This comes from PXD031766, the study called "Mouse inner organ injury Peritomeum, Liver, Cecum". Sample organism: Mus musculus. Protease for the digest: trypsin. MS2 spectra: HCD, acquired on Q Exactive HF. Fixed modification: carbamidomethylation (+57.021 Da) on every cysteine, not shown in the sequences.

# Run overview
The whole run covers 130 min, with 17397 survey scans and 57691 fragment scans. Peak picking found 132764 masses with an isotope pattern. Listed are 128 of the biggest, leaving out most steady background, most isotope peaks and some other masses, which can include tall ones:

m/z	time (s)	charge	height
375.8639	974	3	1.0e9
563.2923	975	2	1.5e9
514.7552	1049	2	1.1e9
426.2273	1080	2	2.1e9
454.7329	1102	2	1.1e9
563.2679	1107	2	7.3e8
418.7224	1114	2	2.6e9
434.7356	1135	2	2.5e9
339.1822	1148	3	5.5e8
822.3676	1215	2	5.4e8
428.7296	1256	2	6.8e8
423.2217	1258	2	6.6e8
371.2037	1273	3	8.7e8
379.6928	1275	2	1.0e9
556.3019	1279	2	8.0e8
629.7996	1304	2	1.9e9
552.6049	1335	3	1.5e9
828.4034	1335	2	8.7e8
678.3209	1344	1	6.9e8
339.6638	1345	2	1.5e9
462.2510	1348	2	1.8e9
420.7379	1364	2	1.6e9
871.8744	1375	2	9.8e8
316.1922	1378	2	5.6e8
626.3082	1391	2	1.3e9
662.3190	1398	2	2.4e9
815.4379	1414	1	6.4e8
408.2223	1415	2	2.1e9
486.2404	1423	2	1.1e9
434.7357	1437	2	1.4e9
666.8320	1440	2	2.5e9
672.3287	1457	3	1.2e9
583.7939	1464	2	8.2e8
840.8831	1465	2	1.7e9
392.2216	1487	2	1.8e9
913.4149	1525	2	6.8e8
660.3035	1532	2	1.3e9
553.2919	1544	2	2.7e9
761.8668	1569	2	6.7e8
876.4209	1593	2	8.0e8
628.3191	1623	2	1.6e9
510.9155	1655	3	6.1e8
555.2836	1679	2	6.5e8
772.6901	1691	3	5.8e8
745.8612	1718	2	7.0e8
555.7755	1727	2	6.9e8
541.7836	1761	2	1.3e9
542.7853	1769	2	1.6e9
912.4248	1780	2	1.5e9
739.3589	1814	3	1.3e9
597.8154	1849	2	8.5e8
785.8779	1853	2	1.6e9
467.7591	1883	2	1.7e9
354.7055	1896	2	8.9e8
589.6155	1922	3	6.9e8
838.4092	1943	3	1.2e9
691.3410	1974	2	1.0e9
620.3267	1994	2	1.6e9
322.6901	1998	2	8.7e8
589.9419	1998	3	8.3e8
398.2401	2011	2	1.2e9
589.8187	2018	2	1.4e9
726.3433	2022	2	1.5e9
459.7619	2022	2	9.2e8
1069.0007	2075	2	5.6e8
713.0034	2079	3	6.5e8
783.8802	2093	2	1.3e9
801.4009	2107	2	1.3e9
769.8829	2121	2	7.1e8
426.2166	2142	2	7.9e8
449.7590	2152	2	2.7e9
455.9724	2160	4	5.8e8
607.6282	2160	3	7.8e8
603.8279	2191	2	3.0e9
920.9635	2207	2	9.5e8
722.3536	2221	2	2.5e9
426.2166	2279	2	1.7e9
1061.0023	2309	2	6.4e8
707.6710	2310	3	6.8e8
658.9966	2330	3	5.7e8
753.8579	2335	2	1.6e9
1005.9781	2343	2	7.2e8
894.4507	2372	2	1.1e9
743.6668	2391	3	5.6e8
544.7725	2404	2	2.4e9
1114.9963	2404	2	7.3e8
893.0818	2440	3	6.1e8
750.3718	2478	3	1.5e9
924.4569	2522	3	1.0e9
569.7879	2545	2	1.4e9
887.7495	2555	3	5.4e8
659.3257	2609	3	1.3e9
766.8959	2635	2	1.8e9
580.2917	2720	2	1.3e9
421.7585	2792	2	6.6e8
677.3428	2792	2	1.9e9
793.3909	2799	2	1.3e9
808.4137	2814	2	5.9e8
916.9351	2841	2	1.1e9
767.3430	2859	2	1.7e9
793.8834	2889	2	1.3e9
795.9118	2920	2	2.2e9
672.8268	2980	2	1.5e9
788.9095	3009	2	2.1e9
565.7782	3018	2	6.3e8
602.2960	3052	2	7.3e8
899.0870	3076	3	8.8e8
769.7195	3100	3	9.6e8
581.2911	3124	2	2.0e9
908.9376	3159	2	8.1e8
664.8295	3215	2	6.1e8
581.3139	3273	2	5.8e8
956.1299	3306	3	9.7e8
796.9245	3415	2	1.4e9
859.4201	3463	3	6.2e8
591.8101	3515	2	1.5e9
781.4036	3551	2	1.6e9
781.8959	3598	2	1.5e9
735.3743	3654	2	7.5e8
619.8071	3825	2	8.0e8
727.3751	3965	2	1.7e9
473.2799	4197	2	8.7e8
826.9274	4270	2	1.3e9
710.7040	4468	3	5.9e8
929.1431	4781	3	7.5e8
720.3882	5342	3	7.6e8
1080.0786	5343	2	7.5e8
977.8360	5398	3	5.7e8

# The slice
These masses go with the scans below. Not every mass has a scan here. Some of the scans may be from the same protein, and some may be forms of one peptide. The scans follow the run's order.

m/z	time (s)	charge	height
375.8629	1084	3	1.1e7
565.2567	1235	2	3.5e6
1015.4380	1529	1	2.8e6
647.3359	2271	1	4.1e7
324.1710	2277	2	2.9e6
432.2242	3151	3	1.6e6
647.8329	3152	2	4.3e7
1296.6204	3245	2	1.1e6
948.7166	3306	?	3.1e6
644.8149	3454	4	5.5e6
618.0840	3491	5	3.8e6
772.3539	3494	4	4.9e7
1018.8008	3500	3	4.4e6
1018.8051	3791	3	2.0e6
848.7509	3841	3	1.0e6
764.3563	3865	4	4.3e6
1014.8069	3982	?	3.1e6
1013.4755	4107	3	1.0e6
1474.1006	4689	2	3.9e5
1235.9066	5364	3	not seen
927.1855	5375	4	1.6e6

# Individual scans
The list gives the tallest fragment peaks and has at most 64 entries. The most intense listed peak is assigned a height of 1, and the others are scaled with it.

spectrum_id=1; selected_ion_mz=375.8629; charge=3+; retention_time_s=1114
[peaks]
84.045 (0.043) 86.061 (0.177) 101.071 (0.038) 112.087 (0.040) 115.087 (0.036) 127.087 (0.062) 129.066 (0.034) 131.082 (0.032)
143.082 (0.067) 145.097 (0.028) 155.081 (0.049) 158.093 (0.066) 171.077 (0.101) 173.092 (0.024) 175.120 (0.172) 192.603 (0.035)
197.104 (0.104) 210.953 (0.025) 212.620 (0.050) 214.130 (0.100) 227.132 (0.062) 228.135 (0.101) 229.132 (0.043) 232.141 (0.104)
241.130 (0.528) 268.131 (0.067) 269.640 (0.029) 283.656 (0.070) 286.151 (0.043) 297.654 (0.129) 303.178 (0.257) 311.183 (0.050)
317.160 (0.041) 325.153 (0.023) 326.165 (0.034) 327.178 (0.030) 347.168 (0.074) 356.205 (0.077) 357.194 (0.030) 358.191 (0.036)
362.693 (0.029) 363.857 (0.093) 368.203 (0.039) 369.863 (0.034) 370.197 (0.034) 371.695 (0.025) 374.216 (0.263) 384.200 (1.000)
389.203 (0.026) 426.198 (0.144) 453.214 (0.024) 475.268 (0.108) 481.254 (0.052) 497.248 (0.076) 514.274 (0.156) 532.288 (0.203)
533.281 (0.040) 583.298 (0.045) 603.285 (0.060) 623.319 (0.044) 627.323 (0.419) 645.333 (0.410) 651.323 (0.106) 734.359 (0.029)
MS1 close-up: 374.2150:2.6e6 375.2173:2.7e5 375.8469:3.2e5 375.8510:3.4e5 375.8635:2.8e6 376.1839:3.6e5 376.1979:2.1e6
Marked peaks: 101.071 -> internal-AG-28, 112.087 -> immonium R-17, 127.087 -> internal-GP-28, 129.066 -> internal-AG, 143.082 -> internal-P[+15.9949]G-28, 145.097 -> internal-TA-28, 155.081 -> internal-GP, 158.093 -> y1-17, 171.077 -> internal-P[+15.9949]G, 173.092 -> internal-TA, 175.120 -> y1, 192.603 -> b4^2, 197.104 -> b2-17, 214.130 -> b2, 229.132 -> y2-17, 241.130 -> b5^2, 268.131 -> internal-P[+15.9949]GP, 286.151 -> y3-17, 297.654 -> b6^2, 303.178 -> y3, 317.160 -> b7-18^2, 325.153 -> internal-GPP[+15.9949]G, 326.165 -> b7^2, 327.178 -> b3, 356.205 -> y4-18, 362.693 -> y8-18^2, 369.863 -> precursor-18^3, 370.197 -> precursor-18^3 isotope, 371.695 -> y8^2, 374.216 -> y4, 384.200 -> b4, 475.268 -> y5, 481.254 -> b5, 514.274 -> y6-18, 532.288 -> y6, 627.323 -> y7-18, 645.333 -> y7, 651.323 -> b7, 734.359 -> b8-18
Plausible peptides: {"GRP[+15.9949]GPP[+15.9949]GTAGAR": "medium"}

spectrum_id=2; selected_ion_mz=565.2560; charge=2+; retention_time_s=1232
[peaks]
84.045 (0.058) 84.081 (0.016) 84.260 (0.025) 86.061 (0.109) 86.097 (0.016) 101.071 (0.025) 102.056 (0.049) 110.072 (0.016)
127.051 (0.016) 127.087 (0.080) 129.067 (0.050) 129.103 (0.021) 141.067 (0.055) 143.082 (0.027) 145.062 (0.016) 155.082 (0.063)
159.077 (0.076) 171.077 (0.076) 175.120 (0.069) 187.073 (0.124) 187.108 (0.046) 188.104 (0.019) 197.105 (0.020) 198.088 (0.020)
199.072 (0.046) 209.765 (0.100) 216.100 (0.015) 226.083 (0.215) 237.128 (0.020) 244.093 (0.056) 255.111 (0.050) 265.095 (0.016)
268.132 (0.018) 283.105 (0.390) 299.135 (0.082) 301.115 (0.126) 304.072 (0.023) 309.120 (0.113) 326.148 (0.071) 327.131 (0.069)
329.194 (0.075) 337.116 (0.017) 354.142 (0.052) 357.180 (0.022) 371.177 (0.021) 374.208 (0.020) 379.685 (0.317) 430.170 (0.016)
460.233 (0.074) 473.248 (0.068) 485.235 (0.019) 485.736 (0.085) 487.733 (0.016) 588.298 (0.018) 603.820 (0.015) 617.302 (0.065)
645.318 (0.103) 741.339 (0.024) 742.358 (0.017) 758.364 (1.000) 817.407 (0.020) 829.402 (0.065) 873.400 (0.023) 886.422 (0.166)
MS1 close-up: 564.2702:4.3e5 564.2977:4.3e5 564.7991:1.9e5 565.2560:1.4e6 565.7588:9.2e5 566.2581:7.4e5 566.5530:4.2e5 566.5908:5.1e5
Marked peaks: 84.045 -> immonium E-18, 101.071 -> immonium Q, 102.056 -> a1, 127.087 -> internal-GP-28, 129.067 -> internal-GA, 143.082 -> internal-P[+15.9949]G-28, 155.082 -> internal-GP, 171.077 -> internal-P[+15.9949]G, 175.120 -> y1, 216.100 -> a2, 226.083 -> b2-18, 244.093 -> b2, 283.105 -> b3-18, 299.135 -> internal-P[+15.9949]GQ, 301.115 -> b3, 329.194 -> y3, 354.142 -> b4-18, 379.685 -> y7^2, 460.233 -> y4, 588.298 -> y5, 645.318 -> y6, 741.339 -> y7-17, 758.364 -> y7, 829.402 -> y8, 886.422 -> y9
Plausible peptides: {"ENGAP[+15.9949]GQMGPR": "high"}

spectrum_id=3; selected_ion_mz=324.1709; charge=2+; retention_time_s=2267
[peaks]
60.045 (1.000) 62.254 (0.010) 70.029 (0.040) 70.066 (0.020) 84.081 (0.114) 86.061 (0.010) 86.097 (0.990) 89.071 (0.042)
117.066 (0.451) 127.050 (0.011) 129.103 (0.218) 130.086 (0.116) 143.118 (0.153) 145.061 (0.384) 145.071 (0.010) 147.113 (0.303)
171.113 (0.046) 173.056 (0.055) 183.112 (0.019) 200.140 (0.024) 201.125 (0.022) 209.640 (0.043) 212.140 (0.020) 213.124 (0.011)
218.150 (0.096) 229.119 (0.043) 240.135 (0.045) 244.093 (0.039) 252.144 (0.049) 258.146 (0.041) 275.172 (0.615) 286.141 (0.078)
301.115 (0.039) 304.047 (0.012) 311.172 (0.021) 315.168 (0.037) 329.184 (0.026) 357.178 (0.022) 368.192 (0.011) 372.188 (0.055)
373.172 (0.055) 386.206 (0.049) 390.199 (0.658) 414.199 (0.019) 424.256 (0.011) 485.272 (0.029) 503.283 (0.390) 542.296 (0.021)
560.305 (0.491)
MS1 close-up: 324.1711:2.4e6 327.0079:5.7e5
Marked peaks: 60.045 -> a1, 84.081 -> immonium K-17, 86.097 -> immonium L/I, 117.066 -> a2, 127.050 -> b2-18, 129.103 -> y1-18, 130.086 -> y1-17, 143.118 -> internal-GL-28, 145.061 -> b2, 147.113 -> y1, 171.113 -> internal-GL, 173.056 -> internal-DG, 200.140 -> y2-18, 201.125 -> y2-17, 218.150 -> y2, 229.119 -> internal-LD, 240.135 -> b3-18, 244.093 -> internal-DGA, 252.144 -> y5^2, 258.146 -> b3, 275.172 -> y3, 286.141 -> internal-GLD, 315.168 -> precursor-18^2, 357.178 -> internal-LDGA, 372.188 -> y4-18, 373.172 -> b4, 390.199 -> y4, 485.272 -> y5-18, 503.283 -> y5, 542.296 -> y6-18, 560.305 -> y6
Plausible peptides: {"SGLDGAK": "high"}

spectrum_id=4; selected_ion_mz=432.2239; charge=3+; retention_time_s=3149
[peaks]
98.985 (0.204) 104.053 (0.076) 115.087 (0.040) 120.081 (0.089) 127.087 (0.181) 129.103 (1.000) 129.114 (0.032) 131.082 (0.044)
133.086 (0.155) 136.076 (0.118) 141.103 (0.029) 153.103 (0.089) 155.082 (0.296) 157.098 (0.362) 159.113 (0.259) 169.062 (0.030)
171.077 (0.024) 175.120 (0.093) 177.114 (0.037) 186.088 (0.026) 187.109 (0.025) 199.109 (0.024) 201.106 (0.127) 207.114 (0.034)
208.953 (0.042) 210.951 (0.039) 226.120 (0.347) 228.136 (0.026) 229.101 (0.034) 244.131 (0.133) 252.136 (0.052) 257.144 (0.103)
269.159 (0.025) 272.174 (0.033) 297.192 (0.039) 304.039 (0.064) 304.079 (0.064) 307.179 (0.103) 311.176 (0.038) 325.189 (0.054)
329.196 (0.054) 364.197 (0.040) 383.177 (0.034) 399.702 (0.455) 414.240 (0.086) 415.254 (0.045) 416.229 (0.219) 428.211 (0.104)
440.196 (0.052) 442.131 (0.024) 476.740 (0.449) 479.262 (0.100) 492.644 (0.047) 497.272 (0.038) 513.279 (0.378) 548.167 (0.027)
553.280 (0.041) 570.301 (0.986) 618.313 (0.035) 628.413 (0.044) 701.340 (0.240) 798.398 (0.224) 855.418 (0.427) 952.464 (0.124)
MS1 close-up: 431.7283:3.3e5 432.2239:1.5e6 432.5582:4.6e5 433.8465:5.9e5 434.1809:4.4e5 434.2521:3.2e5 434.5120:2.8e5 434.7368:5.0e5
Marked peaks: 104.053 -> immonium M, 127.087 -> internal-PG-28, 129.103 -> a2, 129.114 -> immonium R, 155.082 -> internal-PG, 157.098 -> b2, 159.113 -> internal-VS-28, 175.120 -> y1, 187.109 -> internal-VS, 201.106 -> internal-PM-28, 226.120 -> b3-18, 229.101 -> internal-PM, 244.131 -> b3, 252.136 -> internal-PGP, 257.144 -> y5^2, 272.174 -> y2, 325.189 -> b4-18, 329.196 -> y3, 383.177 -> internal-PGPM, 399.702 -> y8^2, 416.229 -> y4, 428.211 -> y9^2, 440.196 -> internal-PGPMG, 476.740 -> y10^2, 479.262 -> b6-18, 497.272 -> b6, 513.279 -> y5, 553.280 -> y6-17, 570.301 -> y6, 701.340 -> y7, 798.398 -> y8, 855.418 -> y9, 952.464 -> y10
Plausible peptides: {"GVSVPGPMGPSGPR": "high"}

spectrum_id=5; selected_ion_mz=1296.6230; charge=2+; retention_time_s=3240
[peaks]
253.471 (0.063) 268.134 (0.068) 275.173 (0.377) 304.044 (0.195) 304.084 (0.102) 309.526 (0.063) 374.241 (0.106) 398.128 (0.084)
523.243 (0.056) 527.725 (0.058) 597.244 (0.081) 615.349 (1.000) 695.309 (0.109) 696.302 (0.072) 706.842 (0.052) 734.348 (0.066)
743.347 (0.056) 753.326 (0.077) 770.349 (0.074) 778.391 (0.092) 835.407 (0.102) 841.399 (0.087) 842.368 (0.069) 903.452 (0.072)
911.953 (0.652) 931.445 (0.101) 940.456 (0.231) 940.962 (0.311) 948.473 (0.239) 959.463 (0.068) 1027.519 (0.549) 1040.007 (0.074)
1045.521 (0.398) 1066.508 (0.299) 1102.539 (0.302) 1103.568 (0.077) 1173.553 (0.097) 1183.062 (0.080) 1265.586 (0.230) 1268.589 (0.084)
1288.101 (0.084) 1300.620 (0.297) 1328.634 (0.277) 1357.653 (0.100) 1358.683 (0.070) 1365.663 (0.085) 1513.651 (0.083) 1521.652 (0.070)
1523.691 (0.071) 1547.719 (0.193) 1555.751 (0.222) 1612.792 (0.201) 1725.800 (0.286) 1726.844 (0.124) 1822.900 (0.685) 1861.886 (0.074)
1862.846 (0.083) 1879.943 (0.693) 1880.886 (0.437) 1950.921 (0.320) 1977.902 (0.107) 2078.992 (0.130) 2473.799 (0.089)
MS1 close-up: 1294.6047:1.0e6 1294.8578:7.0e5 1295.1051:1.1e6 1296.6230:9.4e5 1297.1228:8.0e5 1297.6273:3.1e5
Marked peaks: 275.173 -> y3, 374.241 -> y4, 398.128 -> b5-17, 615.349 -> y7, 695.309 -> b9-18, 696.302 -> b9-17, 753.326 -> b10-17, 770.349 -> b10, 778.391 -> y17^2, 903.452 -> y20-17^2, 911.953 -> y20^2, 931.445 -> y21-18^2, 940.456 -> y21^2, 940.962 -> y21^2 isotope, 1040.007 -> y24^2, 1045.521 -> y11, 1102.539 -> y12, 1288.101 -> precursor-17^2, 1357.653 -> y15, 1547.719 -> b19, 1555.751 -> y17, 1612.792 -> y18, 1822.900 -> y20, 1861.886 -> y21-18, 1879.943 -> y21, 1950.921 -> y22, 1977.902 -> b23, 2078.992 -> y24
Plausible peptides: {"GNDGAVGAAGPP[+15.9949]GPTGPTGP[+15.9949]P[+15.9949]GFP[+15.9949]GAVGAK": "very low"}

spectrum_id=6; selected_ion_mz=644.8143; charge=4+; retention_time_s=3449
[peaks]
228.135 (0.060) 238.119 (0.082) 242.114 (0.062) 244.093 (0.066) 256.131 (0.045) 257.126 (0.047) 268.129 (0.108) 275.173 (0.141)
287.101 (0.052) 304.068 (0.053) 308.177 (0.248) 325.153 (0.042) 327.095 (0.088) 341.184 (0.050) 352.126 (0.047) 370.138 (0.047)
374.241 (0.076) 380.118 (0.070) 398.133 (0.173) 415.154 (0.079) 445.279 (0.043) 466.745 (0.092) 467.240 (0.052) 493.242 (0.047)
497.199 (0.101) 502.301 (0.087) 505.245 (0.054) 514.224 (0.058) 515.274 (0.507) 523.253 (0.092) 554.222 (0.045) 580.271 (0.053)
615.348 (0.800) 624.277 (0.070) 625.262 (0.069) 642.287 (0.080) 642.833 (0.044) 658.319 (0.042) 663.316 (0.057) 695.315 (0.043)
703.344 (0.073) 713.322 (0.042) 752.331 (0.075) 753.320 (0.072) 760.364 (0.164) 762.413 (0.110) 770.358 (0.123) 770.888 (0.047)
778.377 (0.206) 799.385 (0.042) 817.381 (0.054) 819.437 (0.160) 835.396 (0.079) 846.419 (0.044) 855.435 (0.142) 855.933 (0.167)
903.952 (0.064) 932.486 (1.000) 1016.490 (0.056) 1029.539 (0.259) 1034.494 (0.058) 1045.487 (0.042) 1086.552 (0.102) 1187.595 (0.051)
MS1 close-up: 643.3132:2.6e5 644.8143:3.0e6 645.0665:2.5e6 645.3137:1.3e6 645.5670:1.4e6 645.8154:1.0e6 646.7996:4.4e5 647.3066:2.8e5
Marked peaks: 228.135 -> internal-GAV, 238.119 -> internal-GPT-18, 242.114 -> internal-P[+15.9949]GA, 244.093 -> internal-DGA, 256.131 -> internal-GPT, 257.126 -> internal-GAAG, 268.129 -> internal-GPP[+15.9949], 275.173 -> y3, 287.101 -> b3, 308.177 -> y7^2, 325.153 -> internal-GPP[+15.9949]G, 327.095 -> b4-17, 341.184 -> internal-P[+15.9949]GAV, 374.241 -> y4, 398.133 -> b5-17, 415.154 -> b5, 445.279 -> y5, 466.745 -> y10^2, 497.199 -> b6-17, 502.301 -> y6, 514.224 -> b6, 515.274 -> y11^2, 523.253 -> internal-PP[+15.9949]GPTG, 554.222 -> b7-17, 615.348 -> y7, 624.277 -> b8-18, 625.262 -> b8-17, 642.287 -> b8, 642.833 -> y14^2, 695.315 -> b9-18, 713.322 -> b9, 752.331 -> b10-18, 753.320 -> b10-17, 762.413 -> y8, 770.358 -> b10, 819.437 -> y9, 846.419 -> y19-18^2, 855.435 -> y19^2, 855.933 -> y19^2 isotope, 903.952 -> y20^2, 932.486 -> y10, 1029.539 -> y11, 1086.552 -> y12, 1187.595 -> y13
Plausible peptides: {"GNDGAVGAAGPP[+15.9949]GPTGPTGPP[+15.9949]GFP[+15.9949]GAVGAK": "medium"}

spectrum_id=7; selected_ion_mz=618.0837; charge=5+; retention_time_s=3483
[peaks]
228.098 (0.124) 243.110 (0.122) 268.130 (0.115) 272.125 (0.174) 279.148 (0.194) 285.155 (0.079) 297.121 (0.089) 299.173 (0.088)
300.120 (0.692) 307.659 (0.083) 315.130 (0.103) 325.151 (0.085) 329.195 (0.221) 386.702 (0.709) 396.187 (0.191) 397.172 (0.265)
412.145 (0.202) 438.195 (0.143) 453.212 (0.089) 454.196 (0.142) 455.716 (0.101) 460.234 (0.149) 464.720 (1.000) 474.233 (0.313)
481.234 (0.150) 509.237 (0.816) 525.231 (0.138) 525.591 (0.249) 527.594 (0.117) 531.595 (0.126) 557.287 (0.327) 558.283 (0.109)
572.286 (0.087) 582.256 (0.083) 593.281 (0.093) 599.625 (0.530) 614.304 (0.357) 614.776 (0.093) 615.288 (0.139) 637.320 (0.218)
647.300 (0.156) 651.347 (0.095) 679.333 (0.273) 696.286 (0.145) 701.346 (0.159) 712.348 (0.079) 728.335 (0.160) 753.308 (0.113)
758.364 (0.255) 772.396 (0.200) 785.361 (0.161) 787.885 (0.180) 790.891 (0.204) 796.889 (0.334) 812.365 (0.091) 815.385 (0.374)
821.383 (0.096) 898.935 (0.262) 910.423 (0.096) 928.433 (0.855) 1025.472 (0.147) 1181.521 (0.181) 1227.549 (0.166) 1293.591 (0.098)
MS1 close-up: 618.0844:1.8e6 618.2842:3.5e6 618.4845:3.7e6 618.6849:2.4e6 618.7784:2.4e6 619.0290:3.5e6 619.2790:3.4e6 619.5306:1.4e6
Marked peaks: 228.098 -> internal-P[+15.9949]GG, 268.130 -> internal-P[+15.9949]GP, 279.148 -> y5^2, 300.120 -> internal-P[+15.9949]GE, 307.659 -> y6^2, 315.130 -> internal-P[+15.9949]GGS, 325.151 -> internal-GPP[+15.9949]G, 329.195 -> y3, 396.187 -> internal-P[+15.9949]GPQ, 397.172 -> internal-PP[+15.9949]GE, 453.212 -> internal-P[+15.9949]GPQG, 455.716 -> y10-18^2, 460.234 -> y4, 464.720 -> y10^2, 509.237 -> internal-P[+15.9949]GPP[+15.9949]GA, 557.287 -> y5, 614.304 -> y6, 615.288 -> internal-PQGFQG, 701.346 -> y7, 758.364 -> y8, 812.365 -> y17^2, 815.385 -> y9, 910.423 -> y10-18, 928.433 -> y10, 1227.549 -> y13
Plausible peptides: {"GLP[+15.9949]GPP[+15.9949]GAP[+15.9949]GPQGFQGPP[+15.9949]GEP[+15.9949]GEP[+15.9949]GGSGPMGPR": "very low"}

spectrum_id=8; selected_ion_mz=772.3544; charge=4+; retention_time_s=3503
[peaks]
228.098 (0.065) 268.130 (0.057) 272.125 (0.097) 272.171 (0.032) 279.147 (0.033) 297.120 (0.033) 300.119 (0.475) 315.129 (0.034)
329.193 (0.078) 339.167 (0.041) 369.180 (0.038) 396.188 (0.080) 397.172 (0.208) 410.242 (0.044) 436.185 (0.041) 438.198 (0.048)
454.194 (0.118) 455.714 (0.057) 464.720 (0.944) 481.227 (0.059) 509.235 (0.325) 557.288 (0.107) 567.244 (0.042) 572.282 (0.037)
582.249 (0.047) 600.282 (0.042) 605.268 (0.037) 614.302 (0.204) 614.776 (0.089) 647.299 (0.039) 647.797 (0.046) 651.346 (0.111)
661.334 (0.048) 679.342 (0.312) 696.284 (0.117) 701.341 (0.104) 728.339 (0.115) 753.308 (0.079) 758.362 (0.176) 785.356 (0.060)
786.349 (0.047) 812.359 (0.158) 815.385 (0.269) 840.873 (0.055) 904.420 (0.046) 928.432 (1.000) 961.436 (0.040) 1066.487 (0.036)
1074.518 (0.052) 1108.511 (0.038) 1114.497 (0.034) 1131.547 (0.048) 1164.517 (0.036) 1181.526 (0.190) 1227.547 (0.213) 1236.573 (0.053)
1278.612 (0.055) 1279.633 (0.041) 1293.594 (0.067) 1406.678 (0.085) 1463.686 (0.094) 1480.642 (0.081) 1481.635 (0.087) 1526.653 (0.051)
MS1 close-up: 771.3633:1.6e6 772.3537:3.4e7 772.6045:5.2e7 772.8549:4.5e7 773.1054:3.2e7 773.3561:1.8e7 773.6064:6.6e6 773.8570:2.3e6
Marked peaks: 228.098 -> internal-P[+15.9949]GG, 268.130 -> internal-P[+15.9949]GP, 272.171 -> y2, 279.147 -> y5^2, 300.119 -> internal-P[+15.9949]GE, 315.129 -> internal-P[+15.9949]GGS, 329.193 -> y3, 339.167 -> internal-PP[+15.9949]GA, 396.188 -> internal-P[+15.9949]GPQ, 397.172 -> internal-PP[+15.9949]GE, 438.198 -> internal-P[+15.9949]GPP[+15.9949]G, 455.714 -> y10-18^2, 464.720 -> y10^2, 509.235 -> internal-P[+15.9949]GPP[+15.9949]GA, 557.288 -> y5, 567.244 -> internal-PP[+15.9949]GEP[+15.9949]G, 600.282 -> internal-P[+15.9949]GPQGF, 605.268 -> y13-18^2, 651.346 -> a8, 661.334 -> b8-18, 679.342 -> b8, 701.341 -> y7, 758.362 -> y8, 812.359 -> y17^2, 815.385 -> y9, 840.873 -> y18^2, 928.432 -> y10, 1074.518 -> b12, 1114.497 -> y12, 1131.547 -> b13, 1227.547 -> y13, 1278.612 -> b14, 1406.678 -> b15, 1463.686 -> b16, 1526.653 -> y16
Plausible peptides: {"GLP[+15.9949]GPP[+15.9949]GAP[+15.9949]GPQGFQGPP[+15.9949]GEP[+15.9949]GEP[+15.9949]GGSGPMGPR": "medium"}

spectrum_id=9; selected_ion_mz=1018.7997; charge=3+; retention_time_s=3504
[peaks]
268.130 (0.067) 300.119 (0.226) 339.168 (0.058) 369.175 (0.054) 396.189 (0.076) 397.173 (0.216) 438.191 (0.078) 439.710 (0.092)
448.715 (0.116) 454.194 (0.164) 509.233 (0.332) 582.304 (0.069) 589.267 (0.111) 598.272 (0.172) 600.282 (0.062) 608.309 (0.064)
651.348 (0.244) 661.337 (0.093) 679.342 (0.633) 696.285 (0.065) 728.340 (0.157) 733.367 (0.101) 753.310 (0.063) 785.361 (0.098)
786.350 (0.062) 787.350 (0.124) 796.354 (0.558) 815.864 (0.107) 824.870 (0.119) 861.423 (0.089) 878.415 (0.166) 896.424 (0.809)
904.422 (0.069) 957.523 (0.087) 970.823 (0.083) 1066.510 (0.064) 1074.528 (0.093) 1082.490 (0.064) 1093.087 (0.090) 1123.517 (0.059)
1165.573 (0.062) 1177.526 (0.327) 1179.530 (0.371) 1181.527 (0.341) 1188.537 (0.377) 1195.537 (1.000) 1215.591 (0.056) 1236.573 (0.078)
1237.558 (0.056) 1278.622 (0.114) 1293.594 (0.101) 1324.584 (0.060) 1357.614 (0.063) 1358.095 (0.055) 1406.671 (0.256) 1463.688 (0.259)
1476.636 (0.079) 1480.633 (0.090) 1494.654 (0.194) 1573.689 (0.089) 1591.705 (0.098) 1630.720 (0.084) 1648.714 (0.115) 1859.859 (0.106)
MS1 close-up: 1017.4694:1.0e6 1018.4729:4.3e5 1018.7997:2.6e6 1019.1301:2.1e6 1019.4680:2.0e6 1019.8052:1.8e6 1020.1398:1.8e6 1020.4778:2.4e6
Marked peaks: 268.130 -> internal-P[+15.9949]GP, 300.119 -> internal-P[+15.9949]GE, 339.168 -> internal-PP[+15.9949]GA, 396.189 -> internal-P[+15.9949]GPQ, 397.173 -> internal-PP[+15.9949]GE, 454.194 -> internal-P[+15.9949]GEPG, 509.233 -> internal-P[+15.9949]GPP[+15.9949]GA, 589.267 -> y13-18^2, 598.272 -> y13^2, 608.309 -> b7, 651.348 -> a8, 661.337 -> b8-18, 679.342 -> b8, 787.350 -> y17-18^2, 796.354 -> y17^2, 815.864 -> y18-18^2, 824.870 -> y18^2, 1074.528 -> b12, 1123.517 -> y24-17^2, 1177.526 -> y13-18, 1179.530 -> y25-18^2, 1188.537 -> y25^2, 1195.537 -> y13, 1278.622 -> b14, 1324.584 -> y14, 1357.614 -> y29^2, 1406.671 -> b15, 1463.688 -> b16, 1476.636 -> y16-18, 1494.654 -> y16, 1573.689 -> y17-18, 1591.705 -> y17, 1630.720 -> y18-18, 1648.714 -> y18, 1859.859 -> b20
Plausible peptides: {"GLP[+15.9949]GPP[+15.9949]GAP[+15.9949]GPQGFQGPP[+15.9949]GEPGEPGGSGPMGPR": "very low"}

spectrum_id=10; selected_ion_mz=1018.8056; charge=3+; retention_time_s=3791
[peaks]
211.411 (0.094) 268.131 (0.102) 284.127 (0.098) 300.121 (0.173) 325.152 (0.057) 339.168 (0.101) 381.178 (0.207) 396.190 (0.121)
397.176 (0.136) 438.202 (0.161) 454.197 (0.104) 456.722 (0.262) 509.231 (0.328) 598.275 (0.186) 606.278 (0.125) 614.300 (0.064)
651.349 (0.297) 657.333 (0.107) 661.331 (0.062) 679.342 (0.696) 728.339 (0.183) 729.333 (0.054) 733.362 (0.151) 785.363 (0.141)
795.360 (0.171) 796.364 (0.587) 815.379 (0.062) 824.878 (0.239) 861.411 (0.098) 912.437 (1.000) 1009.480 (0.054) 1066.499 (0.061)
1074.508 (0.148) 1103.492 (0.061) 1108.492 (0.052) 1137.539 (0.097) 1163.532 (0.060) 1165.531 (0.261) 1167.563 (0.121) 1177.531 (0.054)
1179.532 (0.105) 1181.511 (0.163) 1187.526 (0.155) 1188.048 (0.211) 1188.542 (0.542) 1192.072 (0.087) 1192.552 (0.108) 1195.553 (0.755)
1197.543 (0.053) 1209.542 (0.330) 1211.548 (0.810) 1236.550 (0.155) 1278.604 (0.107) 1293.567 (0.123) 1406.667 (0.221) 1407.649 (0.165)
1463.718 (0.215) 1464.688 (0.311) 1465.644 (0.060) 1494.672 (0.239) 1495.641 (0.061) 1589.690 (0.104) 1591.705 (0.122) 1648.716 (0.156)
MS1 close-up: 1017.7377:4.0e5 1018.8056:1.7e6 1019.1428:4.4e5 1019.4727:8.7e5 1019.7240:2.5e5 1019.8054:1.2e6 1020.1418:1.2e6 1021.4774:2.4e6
Marked peaks: 268.131 -> internal-P[+15.9949]GP, 284.127 -> internal-PGE, 300.121 -> internal-GEP[+15.9949], 325.152 -> internal-GPP[+15.9949]G, 339.168 -> internal-PP[+15.9949]GA, 381.178 -> internal-P[+15.9949]GPP[+15.9949], 396.190 -> internal-P[+15.9949]GPQ, 438.202 -> internal-P[+15.9949]GPP[+15.9949]G, 454.197 -> internal-PGEP[+15.9949]G, 456.722 -> y10^2, 606.278 -> y13^2, 614.300 -> y6, 651.349 -> a8, 661.331 -> b8-18, 679.342 -> b8, 796.364 -> y17^2, 815.379 -> y9, 824.878 -> y18^2, 912.437 -> y10, 1074.508 -> b12, 1103.492 -> y23^2, 1179.532 -> y25-18^2, 1188.542 -> y25^2, 1211.548 -> y13, 1278.604 -> b14, 1406.667 -> b15, 1463.718 -> b16, 1494.672 -> y16, 1591.705 -> y17, 1648.716 -> y18
Plausible peptides: {"GLP[+15.9949]GPP[+15.9949]GAP[+15.9949]GPQGFQGPPGEP[+15.9949]GEPGGSGPMGPR": "very low"}

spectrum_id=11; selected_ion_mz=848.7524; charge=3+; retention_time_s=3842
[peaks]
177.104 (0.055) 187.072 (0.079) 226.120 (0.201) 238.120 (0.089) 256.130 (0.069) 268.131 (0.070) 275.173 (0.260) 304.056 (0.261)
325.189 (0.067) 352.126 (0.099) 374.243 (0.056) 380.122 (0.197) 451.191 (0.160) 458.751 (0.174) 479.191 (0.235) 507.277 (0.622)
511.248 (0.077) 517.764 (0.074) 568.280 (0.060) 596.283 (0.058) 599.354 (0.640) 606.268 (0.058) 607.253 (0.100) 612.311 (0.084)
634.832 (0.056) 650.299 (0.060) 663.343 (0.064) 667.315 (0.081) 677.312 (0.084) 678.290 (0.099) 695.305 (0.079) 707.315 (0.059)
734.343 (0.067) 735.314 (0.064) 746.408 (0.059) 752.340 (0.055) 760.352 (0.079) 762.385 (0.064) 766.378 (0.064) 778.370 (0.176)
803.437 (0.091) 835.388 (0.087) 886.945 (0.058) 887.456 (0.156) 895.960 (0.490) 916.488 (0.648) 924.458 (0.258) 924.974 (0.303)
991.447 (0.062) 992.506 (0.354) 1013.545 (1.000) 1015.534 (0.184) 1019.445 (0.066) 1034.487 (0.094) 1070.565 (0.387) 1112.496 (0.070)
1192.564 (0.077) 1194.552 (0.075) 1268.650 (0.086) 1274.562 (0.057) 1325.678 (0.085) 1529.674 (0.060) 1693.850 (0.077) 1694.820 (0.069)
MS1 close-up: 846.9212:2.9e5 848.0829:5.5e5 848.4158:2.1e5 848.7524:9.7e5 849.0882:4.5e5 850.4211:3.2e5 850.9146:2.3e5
Marked peaks: 226.120 -> internal-AGP, 238.120 -> internal-GPT-18, 256.130 -> internal-GPT, 268.131 -> internal-GPP[+15.9949], 275.173 -> y3, 325.189 -> internal-PGAV, 374.243 -> y4, 458.751 -> y10^2, 507.277 -> y11^2, 511.248 -> internal-PTGPTG, 599.354 -> y7, 634.832 -> y14^2, 663.343 -> y15^2, 695.305 -> b9-18, 746.408 -> y8, 752.340 -> b10-18, 762.385 -> y17^2, 803.437 -> y9, 916.488 -> y10, 1013.545 -> y11, 1070.565 -> y12, 1268.650 -> y14, 1325.678 -> y15
Plausible peptides: {"GNDGAVGAAGPPGPTGPTGPP[+15.9949]GFPGAVGAK": "low"}

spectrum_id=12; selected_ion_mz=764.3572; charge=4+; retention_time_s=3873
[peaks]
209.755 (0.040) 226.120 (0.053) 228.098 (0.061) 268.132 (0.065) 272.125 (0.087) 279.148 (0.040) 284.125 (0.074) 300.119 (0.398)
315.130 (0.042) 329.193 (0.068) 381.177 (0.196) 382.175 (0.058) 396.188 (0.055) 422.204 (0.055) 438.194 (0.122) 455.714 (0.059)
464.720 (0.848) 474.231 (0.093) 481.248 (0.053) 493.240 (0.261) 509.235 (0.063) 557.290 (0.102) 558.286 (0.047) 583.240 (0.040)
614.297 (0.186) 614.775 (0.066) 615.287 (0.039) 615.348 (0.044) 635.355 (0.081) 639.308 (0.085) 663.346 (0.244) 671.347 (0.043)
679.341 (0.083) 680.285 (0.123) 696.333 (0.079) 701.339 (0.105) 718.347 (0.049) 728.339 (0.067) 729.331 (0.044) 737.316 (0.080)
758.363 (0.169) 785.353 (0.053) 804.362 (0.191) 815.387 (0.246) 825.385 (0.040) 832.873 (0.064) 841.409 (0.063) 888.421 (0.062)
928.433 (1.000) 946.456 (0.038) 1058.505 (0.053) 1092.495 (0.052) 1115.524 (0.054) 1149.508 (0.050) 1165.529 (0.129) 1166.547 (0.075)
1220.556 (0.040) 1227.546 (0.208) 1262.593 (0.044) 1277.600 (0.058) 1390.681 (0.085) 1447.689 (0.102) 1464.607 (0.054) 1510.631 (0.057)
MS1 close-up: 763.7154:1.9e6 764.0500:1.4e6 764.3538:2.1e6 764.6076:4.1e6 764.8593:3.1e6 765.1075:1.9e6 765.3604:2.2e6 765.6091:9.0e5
Marked peaks: 226.120 -> internal-PQ, 228.098 -> internal-P[+15.9949]GG, 268.132 -> internal-P[+15.9949]GP, 279.148 -> y5^2, 284.125 -> internal-PGE, 300.119 -> internal-GEP[+15.9949], 315.130 -> internal-P[+15.9949]GGS, 329.193 -> y3, 381.177 -> internal-PPGE, 396.188 -> internal-P[+15.9949]GPQ, 422.204 -> internal-P[+15.9949]GPPG, 455.714 -> y10-18^2, 464.720 -> y10^2, 493.240 -> internal-P[+15.9949]GPPGA, 557.290 -> y5, 583.240 -> internal-PGEP[+15.9949]GE, 615.287 -> internal-PQGFQG, 635.355 -> a8, 663.346 -> b8, 701.339 -> y7, 758.363 -> y8, 804.362 -> y17^2, 815.387 -> y9, 832.873 -> y18^2, 928.433 -> y10, 1227.546 -> y13, 1390.681 -> b15, 1447.689 -> b16
Plausible peptides: {"GLP[+15.9949]GPPGAP[+15.9949]GPQGFQGPPGEP[+15.9949]GEP[+15.9949]GGSGPMGPR": "very low", "GLPGPP[+15.9949]GAP[+15.9949]GPQGFQGPPGEP[+15.9949]GEP[+15.9949]GGSGPMGPR": "very low", "GLP[+15.9949]GPP[+15.9949]GAPGPQGFQGPPGEP[+15.9949]GEP[+15.9949]GGSGPMGPR": "very low"}

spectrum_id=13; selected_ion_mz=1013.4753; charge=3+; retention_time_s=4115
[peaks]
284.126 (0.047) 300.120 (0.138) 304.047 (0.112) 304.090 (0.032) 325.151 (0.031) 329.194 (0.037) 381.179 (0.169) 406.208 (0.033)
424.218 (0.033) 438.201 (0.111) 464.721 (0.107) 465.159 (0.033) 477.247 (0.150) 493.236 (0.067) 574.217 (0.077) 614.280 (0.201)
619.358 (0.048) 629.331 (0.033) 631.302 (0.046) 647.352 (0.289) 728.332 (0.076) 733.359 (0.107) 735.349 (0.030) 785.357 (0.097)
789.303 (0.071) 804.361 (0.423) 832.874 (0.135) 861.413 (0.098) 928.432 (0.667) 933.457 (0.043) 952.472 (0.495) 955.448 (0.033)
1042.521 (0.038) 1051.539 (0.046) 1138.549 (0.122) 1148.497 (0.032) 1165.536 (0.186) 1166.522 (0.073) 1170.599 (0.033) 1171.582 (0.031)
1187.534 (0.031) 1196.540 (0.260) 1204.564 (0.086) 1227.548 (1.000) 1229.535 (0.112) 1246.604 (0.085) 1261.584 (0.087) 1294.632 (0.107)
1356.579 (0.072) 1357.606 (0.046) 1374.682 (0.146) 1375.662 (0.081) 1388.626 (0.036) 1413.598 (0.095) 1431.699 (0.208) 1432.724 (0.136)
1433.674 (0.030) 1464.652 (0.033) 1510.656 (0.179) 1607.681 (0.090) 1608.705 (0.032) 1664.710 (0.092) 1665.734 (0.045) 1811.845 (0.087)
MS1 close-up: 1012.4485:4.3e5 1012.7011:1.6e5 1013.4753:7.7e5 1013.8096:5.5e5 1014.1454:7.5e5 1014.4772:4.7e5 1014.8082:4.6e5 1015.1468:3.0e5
Marked peaks: 284.126 -> internal-PGE, 300.120 -> internal-GEP[+15.9949], 329.194 -> y3, 381.179 -> internal-PPGE, 406.208 -> internal-PGPPG, 464.721 -> y10^2, 477.247 -> internal-PGPPGA, 614.280 -> y13^2, 619.358 -> a8, 629.331 -> b8-18, 647.352 -> b8, 804.361 -> y17^2, 832.874 -> y18^2, 928.432 -> y10, 1042.521 -> b12, 1187.534 -> y25-18^2, 1196.540 -> y25^2, 1227.548 -> y13, 1246.604 -> b14, 1356.579 -> y14, 1357.606 -> y29^2, 1374.682 -> b15, 1413.598 -> y15, 1431.699 -> b16, 1510.656 -> y16, 1607.681 -> y17, 1664.710 -> y18, 1811.845 -> b20
Plausible peptides: {"GLPGPPGAP[+15.9949]GPQGFQGPPGEP[+15.9949]GEP[+15.9949]GGSGPMGPR": "very low"}

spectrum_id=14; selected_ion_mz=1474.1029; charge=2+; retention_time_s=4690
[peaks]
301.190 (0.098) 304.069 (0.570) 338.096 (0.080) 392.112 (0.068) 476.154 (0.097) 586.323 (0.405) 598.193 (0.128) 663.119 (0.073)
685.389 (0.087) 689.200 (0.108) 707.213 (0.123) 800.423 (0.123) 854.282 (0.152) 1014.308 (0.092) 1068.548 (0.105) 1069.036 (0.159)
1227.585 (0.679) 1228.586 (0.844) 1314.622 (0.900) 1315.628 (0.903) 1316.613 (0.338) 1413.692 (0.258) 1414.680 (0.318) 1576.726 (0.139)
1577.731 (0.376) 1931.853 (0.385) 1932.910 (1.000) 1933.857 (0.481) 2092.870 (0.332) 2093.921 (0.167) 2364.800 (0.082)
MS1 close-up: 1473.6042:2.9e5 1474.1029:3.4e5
Marked peaks: 301.190 -> y3, 476.154 -> b4, 586.323 -> y6, 685.389 -> y7, 689.200 -> b6-18, 707.213 -> b6, 800.423 -> y8, 854.282 -> b7, 1014.308 -> b8, 1227.585 -> y12, 1228.586 -> y12 isotope, 1314.622 -> y13, 1315.628 -> y13 isotope, 1413.692 -> y14, 1576.726 -> y15, 1577.731 -> y15 isotope, 1931.853 -> y18
Plausible peptides: {"EGECCAFCPEEYVSPNSEDVGVEGPK isolated at M+2": "fairly high"}

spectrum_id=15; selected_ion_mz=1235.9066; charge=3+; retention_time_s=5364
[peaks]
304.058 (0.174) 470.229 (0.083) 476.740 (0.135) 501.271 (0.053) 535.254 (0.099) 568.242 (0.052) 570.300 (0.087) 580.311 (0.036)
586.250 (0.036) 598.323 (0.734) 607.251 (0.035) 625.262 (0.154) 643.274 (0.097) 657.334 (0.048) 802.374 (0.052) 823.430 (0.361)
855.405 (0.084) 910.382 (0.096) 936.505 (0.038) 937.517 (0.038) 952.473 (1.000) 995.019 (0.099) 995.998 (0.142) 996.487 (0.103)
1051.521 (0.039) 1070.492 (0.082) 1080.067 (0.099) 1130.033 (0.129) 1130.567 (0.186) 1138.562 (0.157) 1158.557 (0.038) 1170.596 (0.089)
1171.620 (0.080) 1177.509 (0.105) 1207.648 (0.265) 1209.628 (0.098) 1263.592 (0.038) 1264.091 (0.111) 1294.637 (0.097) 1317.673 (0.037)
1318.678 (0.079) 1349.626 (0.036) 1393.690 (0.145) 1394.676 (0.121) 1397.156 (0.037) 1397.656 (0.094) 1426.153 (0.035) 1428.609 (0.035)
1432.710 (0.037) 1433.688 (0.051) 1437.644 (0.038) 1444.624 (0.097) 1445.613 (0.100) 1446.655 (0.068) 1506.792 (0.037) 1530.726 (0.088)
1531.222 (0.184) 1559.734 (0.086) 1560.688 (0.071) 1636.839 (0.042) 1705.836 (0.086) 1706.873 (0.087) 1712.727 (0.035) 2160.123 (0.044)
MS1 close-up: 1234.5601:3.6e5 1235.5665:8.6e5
Marked peaks: 501.271 -> y4, 535.254 -> internal-P[+15.9949]P[+15.9949]GPPG, 568.242 -> b7-18, 580.311 -> y5-18, 586.250 -> b7, 598.323 -> y5, 625.262 -> b8-18, 643.274 -> b8, 823.430 -> y7, 855.405 -> y15^2, 936.505 -> y8, 937.517 -> y8 isotope, 995.998 -> y18^2, 1170.596 -> y10, 1317.673 -> y11, 1432.710 -> y12
Plausible peptides: {"TGDSGPAGTP[+15.9949]GPP[+15.9949]GP[+15.9949]P[+15.9949]GPPGPPSGGYDFSFLPQPPQEK": "very low", "TGDSGPAGTP[+15.9949]GPPGP[+15.9949]P[+15.9949]GPP[+15.9949]GPPSGGYDFSFLPQPPQEK": "very low", "TGDSGPAGTP[+15.9949]GP[+15.9949]P[+15.9949]GPP[+15.9949]GPPGPPSGGYDFSFLPQPPQEK": "very low", "TGDSGPAGTP[+15.9949]GP[+15.9949]PGPP[+15.9949]GPP[+15.9949]GPPSGGYDFSFLPQPPQEK": "very low"}

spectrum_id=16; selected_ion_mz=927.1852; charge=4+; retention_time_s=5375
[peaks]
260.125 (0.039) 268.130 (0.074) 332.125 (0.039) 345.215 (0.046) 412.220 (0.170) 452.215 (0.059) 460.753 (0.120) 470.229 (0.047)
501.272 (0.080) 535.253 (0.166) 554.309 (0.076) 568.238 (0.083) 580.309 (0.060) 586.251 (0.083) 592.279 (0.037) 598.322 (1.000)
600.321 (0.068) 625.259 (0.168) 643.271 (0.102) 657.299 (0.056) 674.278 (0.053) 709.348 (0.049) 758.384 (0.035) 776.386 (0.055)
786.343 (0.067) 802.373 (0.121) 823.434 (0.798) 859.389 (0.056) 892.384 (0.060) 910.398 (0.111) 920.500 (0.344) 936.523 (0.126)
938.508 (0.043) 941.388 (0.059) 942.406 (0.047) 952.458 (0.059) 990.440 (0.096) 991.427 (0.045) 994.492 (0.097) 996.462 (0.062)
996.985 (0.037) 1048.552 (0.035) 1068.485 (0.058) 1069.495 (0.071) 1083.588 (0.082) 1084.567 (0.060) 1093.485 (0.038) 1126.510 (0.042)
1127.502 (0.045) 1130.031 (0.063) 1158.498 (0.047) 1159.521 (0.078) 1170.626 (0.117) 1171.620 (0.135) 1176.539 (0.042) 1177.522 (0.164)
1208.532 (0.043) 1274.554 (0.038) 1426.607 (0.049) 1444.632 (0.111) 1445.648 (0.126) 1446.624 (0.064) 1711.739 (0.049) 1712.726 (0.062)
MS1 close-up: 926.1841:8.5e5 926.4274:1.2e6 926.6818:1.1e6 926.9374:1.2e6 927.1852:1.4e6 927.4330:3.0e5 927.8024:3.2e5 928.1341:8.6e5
Marked peaks: 268.130 -> internal-P[+15.9949]GP, 412.220 -> y7^2, 452.215 -> internal-PPQE, 501.272 -> y4, 535.253 -> internal-P[+15.9949]P[+15.9949]GPPG, 568.238 -> b7-18, 580.309 -> y5-18, 586.251 -> b7, 598.322 -> y5, 625.259 -> b8-18, 643.271 -> b8, 709.348 -> y6-17, 823.434 -> y7, 936.523 -> y8, 1083.588 -> y9, 1170.626 -> y10, 1171.620 -> y10 isotope, 1446.624 -> b17-18
Plausible peptides: {"TGDSGPAGTP[+15.9949]GPP[+15.9949]GP[+15.9949]P[+15.9949]GPPGPPSGGYDFSFLPQPPQEK": "very low", "TGDSGPAGTP[+15.9949]GP[+15.9949]P[+15.9949]GPP[+15.9949]GPPGPPSGGYDFSFLPQPPQEK": "very low"}

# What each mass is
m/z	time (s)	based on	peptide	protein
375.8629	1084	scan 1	GRP[+15.9949]GPP[+15.9949]GTAGAR (uncertain)	Col1a1, if the peptide is right
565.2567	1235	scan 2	ENGAP[+15.9949]GQMGPR	Col1a1
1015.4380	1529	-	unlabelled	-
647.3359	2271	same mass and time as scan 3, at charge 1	SGLDGAK	Col1a1
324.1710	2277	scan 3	SGLDGAK	Col1a1
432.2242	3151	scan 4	GVSVPGPMGPSGPR	Col1a1
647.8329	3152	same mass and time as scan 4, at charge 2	GVSVPGPMGPSGPR	Col1a1
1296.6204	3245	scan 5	GNDGAVGAAGPP[+15.9949]GPTGPTGP[+15.9949]P[+15.9949]GFP[+15.9949]GAVGAK (only a guess)	Col1a1, if the peptide is right
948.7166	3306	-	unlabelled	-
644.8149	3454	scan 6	GNDGAVGAAGPP[+15.9949]GPTGPTGPP[+15.9949]GFP[+15.9949]GAVGAK (uncertain)	Col1a1, if the peptide is right
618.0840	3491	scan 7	GLP[+15.9949]GPP[+15.9949]GAP[+15.9949]GPQGFQGPP[+15.9949]GEP[+15.9949]GEP[+15.9949]GGSGPMGPR (only a guess)	Col1a1, if the peptide is right
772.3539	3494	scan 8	GLP[+15.9949]GPP[+15.9949]GAP[+15.9949]GPQGFQGPP[+15.9949]GEP[+15.9949]GEP[+15.9949]GGSGPMGPR (uncertain)	Col1a1, if the peptide is right
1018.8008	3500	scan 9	GLP[+15.9949]GPP[+15.9949]GAP[+15.9949]GPQGFQGPP[+15.9949]GEPGEPGGSGPMGPR (only a guess)	Col1a1, if the peptide is right
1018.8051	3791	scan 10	GLP[+15.9949]GPP[+15.9949]GAP[+15.9949]GPQGFQGPPGEP[+15.9949]GEPGGSGPMGPR (only a guess)	Col1a1, if the peptide is right
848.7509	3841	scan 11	GNDGAVGAAGPPGPTGPTGPP[+15.9949]GFPGAVGAK (only a guess)	Col1a1, if the peptide is right
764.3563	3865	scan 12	GLP[+15.9949]GPPGAP[+15.9949]GPQGFQGPPGEP[+15.9949]GEP[+15.9949]GGSGPMGPR (only a guess)	Col1a1, if the peptide is right
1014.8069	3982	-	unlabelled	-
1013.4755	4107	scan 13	GLPGPPGAP[+15.9949]GPQGFQGPPGEP[+15.9949]GEP[+15.9949]GGSGPMGPR (only a guess)	Col1a1, if the peptide is right
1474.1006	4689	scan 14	EGECCAFCPEEYVSPNSEDVGVEGPK isolated at M+2	Col1a1
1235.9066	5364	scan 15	TGDSGPAGTP[+15.9949]GPP[+15.9949]GP[+15.9949]P[+15.9949]GPPGPPSGGYDFSFLPQPPQEK (only a guess)	a variant or close relative of Col1a1, if the peptide is right
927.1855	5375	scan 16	TGDSGPAGTP[+15.9949]GPP[+15.9949]GP[+15.9949]P[+15.9949]GPPGPPSGGYDFSFLPQPPQEK (only a guess)	a variant or close relative of Col1a1, if the peptide is right

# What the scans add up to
- Scans 2, 3, 4 and 14: 4 peptides of Collagen alpha-1(I) chain (Col1a1, P11087). These scans cover residues 79-104, 163-176, 260-266 and 283-293 of its 1453 residues. Scans 1, 5, 6, 7, 8, 9, 10, 11, 12, 13, 15 and 16 may belong here too.